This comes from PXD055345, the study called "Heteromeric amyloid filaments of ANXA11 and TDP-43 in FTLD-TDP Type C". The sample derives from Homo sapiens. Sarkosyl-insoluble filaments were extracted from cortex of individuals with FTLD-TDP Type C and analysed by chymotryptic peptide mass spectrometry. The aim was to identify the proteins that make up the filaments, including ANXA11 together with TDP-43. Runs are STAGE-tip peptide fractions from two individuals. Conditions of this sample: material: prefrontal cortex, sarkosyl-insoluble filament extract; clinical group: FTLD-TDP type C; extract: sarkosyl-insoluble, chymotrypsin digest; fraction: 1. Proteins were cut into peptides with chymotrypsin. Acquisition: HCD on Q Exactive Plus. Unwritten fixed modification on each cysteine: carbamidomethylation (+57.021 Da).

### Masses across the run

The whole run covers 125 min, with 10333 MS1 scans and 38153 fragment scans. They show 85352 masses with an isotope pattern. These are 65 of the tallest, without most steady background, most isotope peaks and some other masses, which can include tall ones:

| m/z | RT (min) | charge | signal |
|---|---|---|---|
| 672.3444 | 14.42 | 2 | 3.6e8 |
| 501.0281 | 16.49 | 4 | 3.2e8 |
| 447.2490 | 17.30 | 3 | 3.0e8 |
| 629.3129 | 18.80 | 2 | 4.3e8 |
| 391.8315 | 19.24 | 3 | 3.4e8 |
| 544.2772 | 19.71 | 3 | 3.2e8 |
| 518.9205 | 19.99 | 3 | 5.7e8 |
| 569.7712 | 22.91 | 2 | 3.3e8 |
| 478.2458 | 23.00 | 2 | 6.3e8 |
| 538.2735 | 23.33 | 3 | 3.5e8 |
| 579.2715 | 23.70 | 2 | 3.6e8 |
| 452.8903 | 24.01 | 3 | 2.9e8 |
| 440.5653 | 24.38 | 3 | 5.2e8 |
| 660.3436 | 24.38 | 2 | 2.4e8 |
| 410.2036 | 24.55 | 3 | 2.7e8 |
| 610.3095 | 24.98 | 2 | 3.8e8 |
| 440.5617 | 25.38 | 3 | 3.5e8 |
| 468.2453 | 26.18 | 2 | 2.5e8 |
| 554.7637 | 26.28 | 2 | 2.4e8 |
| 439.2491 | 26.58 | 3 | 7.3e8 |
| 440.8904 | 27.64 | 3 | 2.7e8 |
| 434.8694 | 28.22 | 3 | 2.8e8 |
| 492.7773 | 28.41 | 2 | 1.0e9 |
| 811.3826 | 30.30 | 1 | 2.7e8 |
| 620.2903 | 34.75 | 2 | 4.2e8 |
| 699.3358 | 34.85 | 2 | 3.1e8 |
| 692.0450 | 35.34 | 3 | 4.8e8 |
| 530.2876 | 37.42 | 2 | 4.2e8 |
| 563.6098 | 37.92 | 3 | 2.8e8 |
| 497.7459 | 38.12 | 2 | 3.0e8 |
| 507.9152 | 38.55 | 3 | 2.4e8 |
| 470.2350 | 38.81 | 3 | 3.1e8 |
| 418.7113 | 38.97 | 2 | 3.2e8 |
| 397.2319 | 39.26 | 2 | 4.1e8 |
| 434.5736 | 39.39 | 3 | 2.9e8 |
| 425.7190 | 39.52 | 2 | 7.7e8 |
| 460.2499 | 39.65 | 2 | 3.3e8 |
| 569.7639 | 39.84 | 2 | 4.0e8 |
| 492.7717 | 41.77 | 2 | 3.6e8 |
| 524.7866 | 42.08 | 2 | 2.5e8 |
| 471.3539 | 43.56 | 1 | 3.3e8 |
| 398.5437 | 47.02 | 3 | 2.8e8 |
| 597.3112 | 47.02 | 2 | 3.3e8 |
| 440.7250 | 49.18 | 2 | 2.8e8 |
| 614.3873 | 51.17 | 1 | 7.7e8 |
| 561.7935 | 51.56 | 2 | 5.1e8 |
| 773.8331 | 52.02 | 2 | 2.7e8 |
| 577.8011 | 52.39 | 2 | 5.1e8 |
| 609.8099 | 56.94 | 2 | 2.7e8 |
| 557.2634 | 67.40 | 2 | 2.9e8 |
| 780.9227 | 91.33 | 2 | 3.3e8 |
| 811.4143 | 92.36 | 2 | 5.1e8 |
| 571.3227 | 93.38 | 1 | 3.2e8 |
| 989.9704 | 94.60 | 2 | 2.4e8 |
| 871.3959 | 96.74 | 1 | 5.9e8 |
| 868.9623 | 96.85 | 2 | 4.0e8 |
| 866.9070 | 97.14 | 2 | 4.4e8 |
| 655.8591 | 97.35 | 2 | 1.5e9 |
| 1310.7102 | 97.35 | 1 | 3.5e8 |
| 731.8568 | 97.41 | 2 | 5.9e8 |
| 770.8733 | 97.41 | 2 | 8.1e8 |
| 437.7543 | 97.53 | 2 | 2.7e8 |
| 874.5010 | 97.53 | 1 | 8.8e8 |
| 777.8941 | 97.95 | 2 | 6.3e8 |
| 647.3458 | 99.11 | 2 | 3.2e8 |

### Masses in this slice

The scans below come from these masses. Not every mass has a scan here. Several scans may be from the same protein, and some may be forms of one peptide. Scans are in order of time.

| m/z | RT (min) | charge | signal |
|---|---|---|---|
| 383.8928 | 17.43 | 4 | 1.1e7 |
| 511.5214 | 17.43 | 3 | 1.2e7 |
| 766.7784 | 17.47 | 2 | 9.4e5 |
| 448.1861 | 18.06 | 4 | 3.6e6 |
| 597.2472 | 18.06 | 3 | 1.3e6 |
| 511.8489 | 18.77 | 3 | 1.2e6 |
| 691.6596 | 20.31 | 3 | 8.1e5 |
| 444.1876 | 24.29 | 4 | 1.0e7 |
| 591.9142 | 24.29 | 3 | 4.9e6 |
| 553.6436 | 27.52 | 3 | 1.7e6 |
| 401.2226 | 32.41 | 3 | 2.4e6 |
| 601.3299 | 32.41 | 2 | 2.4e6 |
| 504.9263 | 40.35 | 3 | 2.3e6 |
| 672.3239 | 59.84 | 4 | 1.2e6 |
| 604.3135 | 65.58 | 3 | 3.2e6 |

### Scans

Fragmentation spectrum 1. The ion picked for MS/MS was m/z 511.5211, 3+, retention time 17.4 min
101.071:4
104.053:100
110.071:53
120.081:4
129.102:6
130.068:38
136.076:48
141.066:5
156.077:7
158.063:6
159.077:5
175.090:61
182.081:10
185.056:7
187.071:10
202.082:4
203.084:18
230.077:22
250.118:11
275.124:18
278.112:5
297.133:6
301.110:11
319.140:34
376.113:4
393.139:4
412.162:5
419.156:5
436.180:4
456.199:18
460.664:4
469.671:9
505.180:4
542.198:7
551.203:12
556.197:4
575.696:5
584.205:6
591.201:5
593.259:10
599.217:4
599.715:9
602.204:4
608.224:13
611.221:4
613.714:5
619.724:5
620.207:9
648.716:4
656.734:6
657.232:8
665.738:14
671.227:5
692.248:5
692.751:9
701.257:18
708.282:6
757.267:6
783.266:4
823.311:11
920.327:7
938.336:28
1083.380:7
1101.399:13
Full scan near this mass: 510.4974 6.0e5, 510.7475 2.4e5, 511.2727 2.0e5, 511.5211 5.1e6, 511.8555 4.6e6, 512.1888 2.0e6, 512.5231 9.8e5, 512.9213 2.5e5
Peptide: MADNYDDDHHHY (prob. 99%)
Source protein: ERC protein 2 (ERC2, O15083)
Identified fragments: {"104.053": "Imm-M", "175.090": "a2", "110.071": "Imm-H", "136.076": "Imm-Y", "319.140": "y2", "938.336": "y7", "230.077": "internal DN", "203.084": "b2", "456.199": "y3", "275.124": "internal HH", "701.257": "y11 2+", "665.738": "y10 2+", "1101.399": "y8", "608.224": "y9 2+", "551.203": "y8 2+", "823.311": "y6", "250.118": "internal NY-CO", "593.259": "y4", "182.081": "y1", "187.071": "internal AD", "469.671": "y7 2+", "599.715": "y9-NH3 2+", "657.232": "y10-NH3 2+", "920.327": "y7-H2O", "1083.380": "y8-H2O", "542.198": "y8-H2O 2+", "656.734": "y10-H2O 2+", "708.282": "y5", "297.133": "y4 2+", "159.077": "internal AD-CO", "412.162": "y6 2+", "278.112": "internal NY", "460.664": "y7-H2O 2+", "393.139": "internal DNY", "505.180": "internal DDHH", "202.082": "internal DN-CO", "599.217": "y9-H2O 2+"}

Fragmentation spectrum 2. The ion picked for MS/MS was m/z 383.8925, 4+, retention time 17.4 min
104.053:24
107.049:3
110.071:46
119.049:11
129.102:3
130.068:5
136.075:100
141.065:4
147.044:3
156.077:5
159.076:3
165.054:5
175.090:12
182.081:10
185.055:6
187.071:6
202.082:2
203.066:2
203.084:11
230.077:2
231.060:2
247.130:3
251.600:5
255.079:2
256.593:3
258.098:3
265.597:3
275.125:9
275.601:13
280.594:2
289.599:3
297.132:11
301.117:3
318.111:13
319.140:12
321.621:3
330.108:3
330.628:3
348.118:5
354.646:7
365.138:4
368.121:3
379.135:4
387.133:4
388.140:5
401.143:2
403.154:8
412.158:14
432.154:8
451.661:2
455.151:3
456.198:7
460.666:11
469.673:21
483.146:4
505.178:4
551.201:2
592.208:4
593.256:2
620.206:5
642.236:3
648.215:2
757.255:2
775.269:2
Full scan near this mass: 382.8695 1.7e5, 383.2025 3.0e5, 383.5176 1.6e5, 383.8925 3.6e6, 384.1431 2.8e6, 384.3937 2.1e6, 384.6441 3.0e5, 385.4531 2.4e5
The same neutral mass as scan 1, in a different charge state and at about the same time. Recurring here: scan 1's y1, y2, y3, y4, y4 2+, y6 2+, y7 2+ and y8 2+.
Peptide: MADNYDDDHHHY (prob. 99%)
Source protein: ERC protein 2 (ERC2, O15083)
Identified fragments: {"136.075": "Imm-Y", "110.071": "Imm-H", "104.053": "Imm-M", "469.673": "y7 2+", "412.158": "y6 2+", "318.111": "b3", "319.140": "y2", "175.090": "a2", "203.084": "b2", "297.132": "y4 2+", "460.666": "y7-H2O 2+", "182.081": "y1", "275.125": "internal HH", "432.154": "b4", "403.154": "y6-H2O 2+", "456.198": "y3", "354.646": "y5 2+", "187.071": "internal AD", "483.146": "internal DDDH", "505.178": "internal DDHH", "368.121": "internal DDH", "159.076": "internal AD-CO", "247.130": "internal HH-CO", "231.060": "internal DD", "203.066": "internal DD-CO", "202.082": "internal DN-CO", "230.077": "internal DN", "551.201": "y8 2+", "593.256": "y4"}

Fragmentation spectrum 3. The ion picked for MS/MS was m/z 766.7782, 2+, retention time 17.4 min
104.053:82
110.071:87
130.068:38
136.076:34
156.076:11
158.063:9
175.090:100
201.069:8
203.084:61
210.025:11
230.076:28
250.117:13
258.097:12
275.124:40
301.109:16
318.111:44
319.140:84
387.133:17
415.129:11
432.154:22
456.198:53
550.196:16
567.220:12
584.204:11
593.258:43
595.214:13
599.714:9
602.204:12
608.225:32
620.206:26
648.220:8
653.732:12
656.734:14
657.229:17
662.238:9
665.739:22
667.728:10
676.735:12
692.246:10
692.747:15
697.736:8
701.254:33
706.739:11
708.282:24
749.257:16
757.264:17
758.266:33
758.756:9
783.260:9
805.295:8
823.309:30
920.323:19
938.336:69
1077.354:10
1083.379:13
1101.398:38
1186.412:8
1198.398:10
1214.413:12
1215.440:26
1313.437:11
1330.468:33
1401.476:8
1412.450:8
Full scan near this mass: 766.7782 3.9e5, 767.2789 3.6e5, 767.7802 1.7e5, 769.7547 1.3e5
Same neutral mass as scan 1, at another charge and at about the same time. Shared peaks include scan 1's y4, y5, y6, y7, y8, y9 2+, y10 2+ and y11 2+.
Peptide: MADNYDDDHHHY (prob. 99%)
Source protein: ERC protein 2 (ERC2, O15083)
Identified fragments: {"175.090": "a2", "110.071": "Imm-H", "319.140": "y2", "104.053": "Imm-M", "938.336": "y7", "203.084": "b2", "456.198": "y3", "318.111": "b3", "593.258": "y4", "275.124": "internal HH", "1101.398": "y8", "136.076": "Imm-Y", "701.254": "y11 2+", "1330.468": "y10", "758.266": "precursor-NH3 2+", "608.225": "y9 2+", "823.309": "y6", "230.076": "internal DN", "1215.440": "y9", "708.282": "y5", "665.739": "y10 2+", "432.154": "b4", "920.323": "y7-H2O", "657.229": "y10-NH3 2+", "692.747": "y11-NH3 2+", "656.734": "y10-H2O 2+", "595.214": "b5", "1083.379": "y8-H2O", "1214.413": "b10", "567.220": "a5", "415.129": "b4-NH3", "1313.437": "y10-NH3", "667.728": "b11-NH3 2+", "1077.354": "b9", "599.714": "y9-NH3 2+", "1186.412": "a10", "805.295": "y6-H2O"}

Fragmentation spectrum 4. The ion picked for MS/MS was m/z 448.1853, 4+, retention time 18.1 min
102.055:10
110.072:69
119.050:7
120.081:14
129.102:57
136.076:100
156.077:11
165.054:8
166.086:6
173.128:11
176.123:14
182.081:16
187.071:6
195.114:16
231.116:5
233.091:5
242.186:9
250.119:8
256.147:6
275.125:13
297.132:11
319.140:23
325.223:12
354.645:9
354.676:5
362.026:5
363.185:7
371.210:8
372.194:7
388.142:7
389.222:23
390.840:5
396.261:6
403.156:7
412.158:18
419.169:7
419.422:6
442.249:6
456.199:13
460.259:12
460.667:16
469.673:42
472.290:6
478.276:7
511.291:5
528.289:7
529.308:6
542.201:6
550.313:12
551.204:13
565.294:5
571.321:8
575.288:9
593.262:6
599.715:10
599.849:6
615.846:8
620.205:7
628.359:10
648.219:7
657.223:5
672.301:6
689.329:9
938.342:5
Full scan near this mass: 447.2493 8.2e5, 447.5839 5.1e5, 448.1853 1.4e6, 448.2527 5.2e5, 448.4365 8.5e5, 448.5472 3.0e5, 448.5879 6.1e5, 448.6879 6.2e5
Relative to scan 3, the neutral mass is about 257.17 Da heavier. The peaks in common include that scan's y2, y3, y4 and y7. Shifted by that mass: scan 3's b2 to 460.259 (b4 here), b3 to 575.288 (b5 here), b4 to 689.329 (b6 here).
Peptide: KLM(+15.99)ADNYDDDHHHY (prob. 99%)
Source protein: ERC protein 2 (ERC2, O15083)
Identified fragments: {"136.076": "Imm-Y", "110.072": "Imm-H", "469.673": "y7 2+", "319.140": "y2", "389.222": "b3", "412.158": "y6 2+", "460.667": "y7-H2O 2+", "195.114": "b3 2+", "182.081": "y1", "275.125": "internal HH", "551.204": "y8 2+", "456.199": "y3", "460.259": "b4", "325.223": "b3-CH4SO", "297.132": "y4 2+", "599.715": "y9-NH3 2+", "575.288": "b5", "689.329": "b6", "242.186": "b2", "354.645": "y5 2+", "371.210": "b3-H2O", "403.156": "y6-H2O 2+", "372.194": "b3-NH3", "672.301": "b6-NH3", "187.071": "internal AD", "442.249": "b4-H2O", "396.261": "b4-CH4SO", "542.201": "y8-H2O 2+", "593.262": "y4", "511.291": "b5-CH4SO", "938.342": "y7", "657.223": "y10-NH3 2+"}

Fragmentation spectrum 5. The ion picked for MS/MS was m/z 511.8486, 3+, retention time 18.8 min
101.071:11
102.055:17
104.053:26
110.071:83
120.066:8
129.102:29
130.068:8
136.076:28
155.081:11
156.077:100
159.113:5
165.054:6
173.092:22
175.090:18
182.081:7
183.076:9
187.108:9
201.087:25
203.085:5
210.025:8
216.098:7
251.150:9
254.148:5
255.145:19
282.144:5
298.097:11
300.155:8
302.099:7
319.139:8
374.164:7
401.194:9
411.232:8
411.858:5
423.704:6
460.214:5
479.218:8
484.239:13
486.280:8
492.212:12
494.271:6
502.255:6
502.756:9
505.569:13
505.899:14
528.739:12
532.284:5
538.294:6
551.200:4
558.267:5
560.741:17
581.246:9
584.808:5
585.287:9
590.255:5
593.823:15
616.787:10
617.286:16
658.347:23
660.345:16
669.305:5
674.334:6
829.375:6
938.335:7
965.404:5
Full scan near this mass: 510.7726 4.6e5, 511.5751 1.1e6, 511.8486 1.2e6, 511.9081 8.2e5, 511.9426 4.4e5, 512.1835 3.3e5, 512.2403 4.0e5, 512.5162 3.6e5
Relative to scan 3, the neutral mass is about 0.98 Da heavier. Recurring here: that scan's b2, y2 and y7.
Peptide: MADN(+0.98)YDDDHHHY (prob. 85%)
Source protein: ERC protein 2 (ERC2, O15083)
Identified fragments: {"110.071": "Imm-H", "136.076": "Imm-Y", "104.053": "Imm-M", "175.090": "a2", "319.139": "y2", "302.099": "internal ADN(+0.98)", "938.335": "y7", "182.081": "y1", "203.085": "b2", "551.200": "y8 2+"}

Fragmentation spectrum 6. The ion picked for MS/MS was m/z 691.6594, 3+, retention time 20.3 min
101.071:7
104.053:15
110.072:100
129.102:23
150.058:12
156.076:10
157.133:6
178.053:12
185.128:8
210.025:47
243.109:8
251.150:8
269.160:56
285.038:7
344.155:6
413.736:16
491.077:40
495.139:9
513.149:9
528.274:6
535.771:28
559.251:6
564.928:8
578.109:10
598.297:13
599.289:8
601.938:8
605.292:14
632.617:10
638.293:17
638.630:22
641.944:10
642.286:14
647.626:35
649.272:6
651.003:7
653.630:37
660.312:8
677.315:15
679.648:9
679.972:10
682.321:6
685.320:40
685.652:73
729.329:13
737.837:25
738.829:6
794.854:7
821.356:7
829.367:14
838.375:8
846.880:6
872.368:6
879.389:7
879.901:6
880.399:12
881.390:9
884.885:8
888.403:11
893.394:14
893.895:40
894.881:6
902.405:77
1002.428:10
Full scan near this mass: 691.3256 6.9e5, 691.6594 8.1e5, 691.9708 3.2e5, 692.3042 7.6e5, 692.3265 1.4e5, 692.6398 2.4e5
Peptide: EEVRRREDSMADNSQHL with an M+1 precursor (prob. 90%)
Source protein: ERC protein 2 (ERC2, O15083)
Identified fragments: {"110.072": "Imm-H", "902.405": "b15 2+", "685.652": "precursor-NH3 3+", "269.160": "y2", "685.320": "precursor-H2O 3+", "893.895": "b15-NH3 2+", "535.771": "b8 2+", "737.837": "b12 2+", "413.736": "b6 2+", "104.053": "Imm-M", "829.367": "b14-H2O 2+", "605.292": "y15 3+", "893.394": "b15-H2O 2+", "729.329": "b12-NH3 2+", "598.297": "y5", "1002.428": "y9", "838.375": "b14 2+", "251.150": "y2-H2O", "794.854": "b13 2+", "101.071": "Imm-Q"}

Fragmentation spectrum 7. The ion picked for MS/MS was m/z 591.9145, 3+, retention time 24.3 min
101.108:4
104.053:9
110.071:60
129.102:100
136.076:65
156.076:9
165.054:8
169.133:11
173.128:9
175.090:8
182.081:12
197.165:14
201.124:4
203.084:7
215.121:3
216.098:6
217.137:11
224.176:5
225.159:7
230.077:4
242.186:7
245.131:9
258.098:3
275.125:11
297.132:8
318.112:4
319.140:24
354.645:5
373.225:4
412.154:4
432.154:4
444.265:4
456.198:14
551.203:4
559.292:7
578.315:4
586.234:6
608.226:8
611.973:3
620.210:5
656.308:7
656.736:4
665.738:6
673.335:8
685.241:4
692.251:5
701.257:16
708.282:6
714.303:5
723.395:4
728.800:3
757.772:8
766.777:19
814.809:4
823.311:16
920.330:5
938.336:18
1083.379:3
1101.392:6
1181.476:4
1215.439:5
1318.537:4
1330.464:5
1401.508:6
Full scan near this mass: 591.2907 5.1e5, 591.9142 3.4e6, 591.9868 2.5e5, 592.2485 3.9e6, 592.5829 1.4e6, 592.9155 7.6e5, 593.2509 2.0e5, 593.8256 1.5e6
Against scan 4, the neutral mass is about 15.99 Da lighter. Recurring here: scan 4's y1, y2, y3, y4 2+, y5 2+, y6 2+, y7 and y8 2+. Moved by the same mass: scan 4's b3 to 373.225, b4 to 444.265, b5 to 559.292, b6 to 673.335.
Peptide: KLMADNYDDDHHHY (prob. 99%)
Source protein: ERC protein 2 (ERC2, O15083)
Identified fragments: {"136.076": "Imm-Y", "110.071": "Imm-H", "319.140": "y2", "766.777": "y12 2+", "938.336": "y7", "823.311": "y6", "701.257": "y11 2+", "456.198": "y3", "182.081": "y1", "275.125": "internal HH", "217.137": "internal LM-CO", "104.053": "Imm-M", "245.131": "internal LM", "673.335": "b6", "297.132": "y4 2+", "757.772": "y12-H2O 2+", "608.226": "y9 2+", "175.090": "internal MA-CO", "242.186": "b2", "656.308": "b6-NH3", "559.292": "b5", "225.159": "b2-NH3", "203.084": "internal MA", "708.282": "y5", "665.738": "y10 2+", "1101.392": "y8", "1401.508": "y11", "586.234": "precursor-NH3 3+", "920.330": "y7-H2O", "224.176": "b2-H2O", "692.251": "y11-H2O 2+", "1215.439": "y9", "1330.464": "y10", "354.645": "y5 2+", "1181.476": "b10", "101.108": "a1", "412.154": "y6 2+", "373.225": "b3", "1318.537": "b11", "318.112": "internal MAD", "814.809": "y13-NH3 2+", "551.203": "y8 2+", "432.154": "internal MADN", "444.265": "b4", "656.736": "y10-H2O 2+", "230.077": "internal DN", "1083.379": "y8-H2O"}

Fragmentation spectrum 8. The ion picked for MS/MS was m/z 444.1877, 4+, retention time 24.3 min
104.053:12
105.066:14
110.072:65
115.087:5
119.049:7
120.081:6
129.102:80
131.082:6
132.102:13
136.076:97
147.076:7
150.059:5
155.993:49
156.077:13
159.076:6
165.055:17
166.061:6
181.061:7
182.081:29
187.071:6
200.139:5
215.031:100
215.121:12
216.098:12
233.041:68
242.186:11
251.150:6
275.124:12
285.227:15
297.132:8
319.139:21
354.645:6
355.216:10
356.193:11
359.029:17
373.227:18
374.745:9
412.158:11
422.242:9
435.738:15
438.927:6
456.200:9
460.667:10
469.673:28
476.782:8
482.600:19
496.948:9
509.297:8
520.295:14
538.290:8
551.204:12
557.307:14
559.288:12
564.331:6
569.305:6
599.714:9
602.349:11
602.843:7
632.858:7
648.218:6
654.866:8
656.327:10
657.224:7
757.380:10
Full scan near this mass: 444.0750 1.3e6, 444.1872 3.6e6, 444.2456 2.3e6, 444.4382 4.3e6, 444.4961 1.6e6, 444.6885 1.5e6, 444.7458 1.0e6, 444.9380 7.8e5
The same neutral mass as scan 7, at another charge and at about the same time. Shared peaks include that scan's b5, y1, y2, y3, y4 2+, y5 2+, y6 2+ and y8 2+.
Peptide: KLMADNYDDDHHHY (prob. 99%)
Source protein: ERC protein 2 (ERC2, O15083)
Identified fragments: {"136.076": "Imm-Y", "110.072": "Imm-H", "182.081": "y1", "469.673": "y7 2+", "319.139": "y2", "373.227": "b3", "551.204": "y8 2+", "104.053": "Imm-M", "559.288": "b5", "242.186": "b2", "412.158": "y6 2+", "460.667": "y7-H2O 2+", "355.216": "b3-H2O", "599.714": "y9-NH3 2+", "456.200": "y3", "297.132": "y4 2+", "657.224": "y10-NH3 2+", "354.645": "y5 2+"}

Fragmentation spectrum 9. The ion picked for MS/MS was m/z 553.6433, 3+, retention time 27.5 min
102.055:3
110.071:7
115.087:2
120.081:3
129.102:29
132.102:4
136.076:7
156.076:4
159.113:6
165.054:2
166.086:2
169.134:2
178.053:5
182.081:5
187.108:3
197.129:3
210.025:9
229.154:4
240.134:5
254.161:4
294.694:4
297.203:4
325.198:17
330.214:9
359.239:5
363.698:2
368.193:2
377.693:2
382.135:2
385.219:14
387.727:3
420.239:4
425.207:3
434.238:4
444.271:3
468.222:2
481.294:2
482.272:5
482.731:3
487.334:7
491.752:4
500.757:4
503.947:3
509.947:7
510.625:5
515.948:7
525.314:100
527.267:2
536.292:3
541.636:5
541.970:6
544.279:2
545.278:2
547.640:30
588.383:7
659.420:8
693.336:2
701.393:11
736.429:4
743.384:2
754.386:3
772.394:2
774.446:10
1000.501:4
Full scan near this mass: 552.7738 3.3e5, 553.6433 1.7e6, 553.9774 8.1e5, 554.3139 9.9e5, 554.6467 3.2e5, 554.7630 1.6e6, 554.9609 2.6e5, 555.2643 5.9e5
Peptide: EKTRQELDATKARL (prob. 99%)
Source protein: ERC protein 2 (ERC2, O15083)
Identified fragments: {"547.640": "precursor-H2O 3+", "701.393": "y12 2+", "774.446": "y7", "330.214": "y6 2+", "659.420": "y6", "588.383": "y5", "487.334": "y4", "359.239": "y3", "240.134": "b2-H2O", "500.757": "b8 2+", "491.752": "b8-H2O 2+", "294.694": "y5 2+", "132.102": "y1", "1000.501": "b8", "434.238": "b7-H2O 2+", "102.055": "a1", "387.727": "y7 2+", "444.271": "y8 2+", "754.386": "b6-H2O", "772.394": "b6", "527.267": "b9-H2O 2+", "377.693": "b6-H2O 2+"}

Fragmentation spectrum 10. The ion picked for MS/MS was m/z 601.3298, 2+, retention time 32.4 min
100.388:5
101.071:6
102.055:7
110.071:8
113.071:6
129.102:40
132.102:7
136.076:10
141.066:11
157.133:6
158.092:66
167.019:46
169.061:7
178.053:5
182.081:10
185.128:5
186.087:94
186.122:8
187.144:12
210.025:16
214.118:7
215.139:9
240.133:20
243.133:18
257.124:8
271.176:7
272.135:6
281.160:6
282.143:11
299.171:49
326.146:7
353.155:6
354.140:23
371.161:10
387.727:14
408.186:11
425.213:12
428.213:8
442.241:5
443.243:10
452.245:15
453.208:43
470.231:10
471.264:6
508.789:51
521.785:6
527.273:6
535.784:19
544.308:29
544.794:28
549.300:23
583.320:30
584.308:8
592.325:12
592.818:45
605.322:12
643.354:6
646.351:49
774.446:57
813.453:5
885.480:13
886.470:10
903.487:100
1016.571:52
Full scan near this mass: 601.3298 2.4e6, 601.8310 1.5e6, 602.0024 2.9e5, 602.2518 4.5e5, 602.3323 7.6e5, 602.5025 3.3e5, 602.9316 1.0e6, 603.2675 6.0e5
Peptide: NALEKTRQEL (prob. 99%)
Source protein: ERC protein 2 (ERC2, O15083)
Identified fragments: {"903.487": "y7", "186.087": "b2", "158.092": "a2", "774.446": "y6", "1016.571": "y8", "508.789": "y8 2+", "299.171": "b3", "646.351": "y5", "592.818": "precursor-NH3 2+", "544.308": "y9 2+", "535.784": "b9 2+", "243.133": "y2-H2O", "452.245": "y7 2+", "387.727": "y6 2+", "885.480": "y7-H2O", "592.325": "precursor-H2O 2+", "282.143": "b3-NH3", "443.243": "y7-H2O 2+", "428.213": "b4", "271.176": "a3", "132.102": "y1", "169.061": "b2-NH3", "102.055": "Imm-E", "281.160": "b3-H2O", "471.264": "b8 2+", "527.273": "b9-NH3 2+", "101.071": "Imm-Q", "157.133": "internal AL-CO", "185.128": "internal AL", "813.453": "b7"}

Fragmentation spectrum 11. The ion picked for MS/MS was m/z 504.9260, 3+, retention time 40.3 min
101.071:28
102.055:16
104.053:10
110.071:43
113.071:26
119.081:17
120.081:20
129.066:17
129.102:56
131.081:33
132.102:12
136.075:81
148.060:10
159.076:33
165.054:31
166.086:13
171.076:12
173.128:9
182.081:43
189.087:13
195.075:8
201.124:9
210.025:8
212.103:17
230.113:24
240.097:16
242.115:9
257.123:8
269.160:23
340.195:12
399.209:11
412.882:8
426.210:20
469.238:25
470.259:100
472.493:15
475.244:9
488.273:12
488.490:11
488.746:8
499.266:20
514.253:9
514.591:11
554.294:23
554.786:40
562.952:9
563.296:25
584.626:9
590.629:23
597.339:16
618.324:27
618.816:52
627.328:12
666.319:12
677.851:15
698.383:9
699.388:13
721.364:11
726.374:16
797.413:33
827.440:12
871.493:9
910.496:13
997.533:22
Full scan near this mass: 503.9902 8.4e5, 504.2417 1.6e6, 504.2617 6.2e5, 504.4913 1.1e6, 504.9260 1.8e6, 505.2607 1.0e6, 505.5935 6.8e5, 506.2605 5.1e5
Peptide: ASTQQSLAEKEAHL (prob. 99%)
Source protein: ERC protein 2 (ERC2, O15083)
Identified fragments: {"618.816": "y11-NH3 2+", "110.071": "Imm-H", "554.786": "y10-NH3 2+", "797.413": "y7", "131.081": "a2", "159.076": "b2", "101.071": "Imm-Q", "618.324": "y11-H2O 2+", "469.238": "y4", "563.296": "y10 2+", "230.113": "internal TQ", "269.160": "y2", "554.294": "y10-H2O 2+", "997.533": "y9", "499.266": "y9 2+", "212.103": "internal TQ-H2O", "726.374": "y6", "102.055": "Imm-E", "597.339": "y5", "677.851": "y12 2+", "910.496": "y8", "189.087": "internal ST", "132.102": "y1", "171.076": "internal ST-H2O", "627.328": "y11 2+", "340.195": "y3", "721.364": "y13 2+", "399.209": "y7 2+", "201.124": "internal SL", "173.128": "internal SL-CO", "514.253": "b10-NH3 2+", "242.115": "b3-H2O", "257.123": "internal QQ"}

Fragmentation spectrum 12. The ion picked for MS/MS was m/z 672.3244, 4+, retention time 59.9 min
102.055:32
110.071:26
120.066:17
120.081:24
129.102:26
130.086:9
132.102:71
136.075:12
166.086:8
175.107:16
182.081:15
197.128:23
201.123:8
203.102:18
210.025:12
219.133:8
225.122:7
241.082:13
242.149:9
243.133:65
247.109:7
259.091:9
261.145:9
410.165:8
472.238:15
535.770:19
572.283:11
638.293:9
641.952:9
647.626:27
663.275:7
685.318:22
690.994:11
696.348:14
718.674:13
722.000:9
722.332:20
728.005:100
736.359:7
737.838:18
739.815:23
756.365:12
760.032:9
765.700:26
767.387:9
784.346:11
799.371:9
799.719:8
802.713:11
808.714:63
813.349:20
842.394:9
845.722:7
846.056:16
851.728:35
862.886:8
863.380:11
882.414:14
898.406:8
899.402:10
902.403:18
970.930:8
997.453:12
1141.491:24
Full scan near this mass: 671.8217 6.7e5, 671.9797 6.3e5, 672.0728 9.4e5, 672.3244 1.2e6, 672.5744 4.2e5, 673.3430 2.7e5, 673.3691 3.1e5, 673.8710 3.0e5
Peptide: EEVRRREDSMADNSQHLQIEEL with an M+2 precursor (prob. 90%)
Source protein: ERC protein 2 (ERC2, O15083)
Identified fragments: {"728.005": "b18 3+", "132.102": "y1", "243.133": "y2-H2O", "808.714": "b20 3+", "851.728": "b21 3+", "102.055": "a1", "647.626": "b16 3+", "110.071": "Imm-H", "765.700": "b19 3+", "685.318": "b17 3+", "535.770": "b8 2+", "902.403": "b15 2+", "737.838": "b12 2+", "241.082": "b2-H2O", "259.091": "b2", "261.145": "y2", "242.149": "internal LQ", "970.930": "b16 2+"}

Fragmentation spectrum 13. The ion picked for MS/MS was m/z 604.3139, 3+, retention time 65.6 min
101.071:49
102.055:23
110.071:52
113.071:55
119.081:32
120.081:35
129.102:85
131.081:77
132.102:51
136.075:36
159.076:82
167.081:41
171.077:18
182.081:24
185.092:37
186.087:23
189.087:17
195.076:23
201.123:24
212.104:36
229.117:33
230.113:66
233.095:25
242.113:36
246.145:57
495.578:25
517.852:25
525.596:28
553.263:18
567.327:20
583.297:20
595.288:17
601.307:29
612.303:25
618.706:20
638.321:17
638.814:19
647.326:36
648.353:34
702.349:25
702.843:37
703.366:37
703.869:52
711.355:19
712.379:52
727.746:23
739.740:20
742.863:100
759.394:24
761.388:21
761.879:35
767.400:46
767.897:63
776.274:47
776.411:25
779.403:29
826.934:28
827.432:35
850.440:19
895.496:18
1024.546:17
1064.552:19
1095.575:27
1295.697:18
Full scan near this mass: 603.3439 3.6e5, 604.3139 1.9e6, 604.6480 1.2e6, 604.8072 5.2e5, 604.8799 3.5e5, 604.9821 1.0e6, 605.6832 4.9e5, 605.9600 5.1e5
Relative to scan 11, this peptide measures about 298.16 Da heavier. The peaks in common include scan 11's b2 and y1. Shifted by that mass: scan 11's y2 to 567.327 (y5 here), y4 to 767.400 (y7 here), y5 to 895.496 (y8 here), y6 to 1024.546 (y9 here), y7 to 1095.575 (y10 here).
Peptide: ASTQQSLAEKEAHLANL (prob. 99%)
Source protein: ERC protein 2 (ERC2, O15083)
Identified fragments: {"159.076": "b2", "131.081": "a2", "767.897": "y14-NH3 2+", "246.145": "y2", "110.071": "Imm-H", "703.869": "y13-NH3 2+", "712.379": "y13 2+", "132.102": "y1", "101.071": "Imm-Q", "767.400": "y7", "703.366": "y13-H2O 2+", "242.113": "b3-H2O", "827.432": "y15 2+ iso1", "648.353": "y12 2+", "229.117": "y2-NH3", "826.934": "y15 2+", "1095.575": "y10", "776.411": "y14 2+", "102.055": "Imm-E", "567.327": "y5", "895.496": "y8", "1295.697": "y12", "1024.546": "y9"}

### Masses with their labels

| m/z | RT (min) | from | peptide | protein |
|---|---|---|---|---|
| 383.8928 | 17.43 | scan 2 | MADNYDDDHHHY | ERC2 |
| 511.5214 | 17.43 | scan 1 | MADNYDDDHHHY | ERC2 |
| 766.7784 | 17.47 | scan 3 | MADNYDDDHHHY | ERC2 |
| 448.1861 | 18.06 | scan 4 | KLM(+15.99)ADNYDDDHHHY | ERC2 |
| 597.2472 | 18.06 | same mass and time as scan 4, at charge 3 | KLM(+15.99)ADNYDDDHHHY | ERC2 |
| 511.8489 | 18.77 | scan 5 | MADN(+0.98)YDDDHHHY | ERC2 |
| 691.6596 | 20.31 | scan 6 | EEVRRREDSMADNSQHL with an M+1 precursor | ERC2 |
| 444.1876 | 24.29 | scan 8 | KLMADNYDDDHHHY | ERC2 |
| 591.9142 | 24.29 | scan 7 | KLMADNYDDDHHHY | ERC2 |
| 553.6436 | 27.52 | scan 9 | EKTRQELDATKARL | ERC2 |
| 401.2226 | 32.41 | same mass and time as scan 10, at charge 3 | NALEKTRQEL | ERC2 |
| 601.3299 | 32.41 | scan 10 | NALEKTRQEL | ERC2 |
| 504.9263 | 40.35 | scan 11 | ASTQQSLAEKEAHL | ERC2 |
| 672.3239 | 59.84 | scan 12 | EEVRRREDSMADNSQHLQIEEL with an M+2 precursor | ERC2 |
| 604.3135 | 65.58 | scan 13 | ASTQQSLAEKEAHLANL | ERC2 |

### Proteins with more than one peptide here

- Scans 1, 2, 3, 4, 5, 6, 7, 8, 9, 10, 11, 12 and 13: 8 peptides of ERC protein 2 (ERC2, O15083). These scans cover residues 784-805, 807-840 and 910-923 of its 957 residues.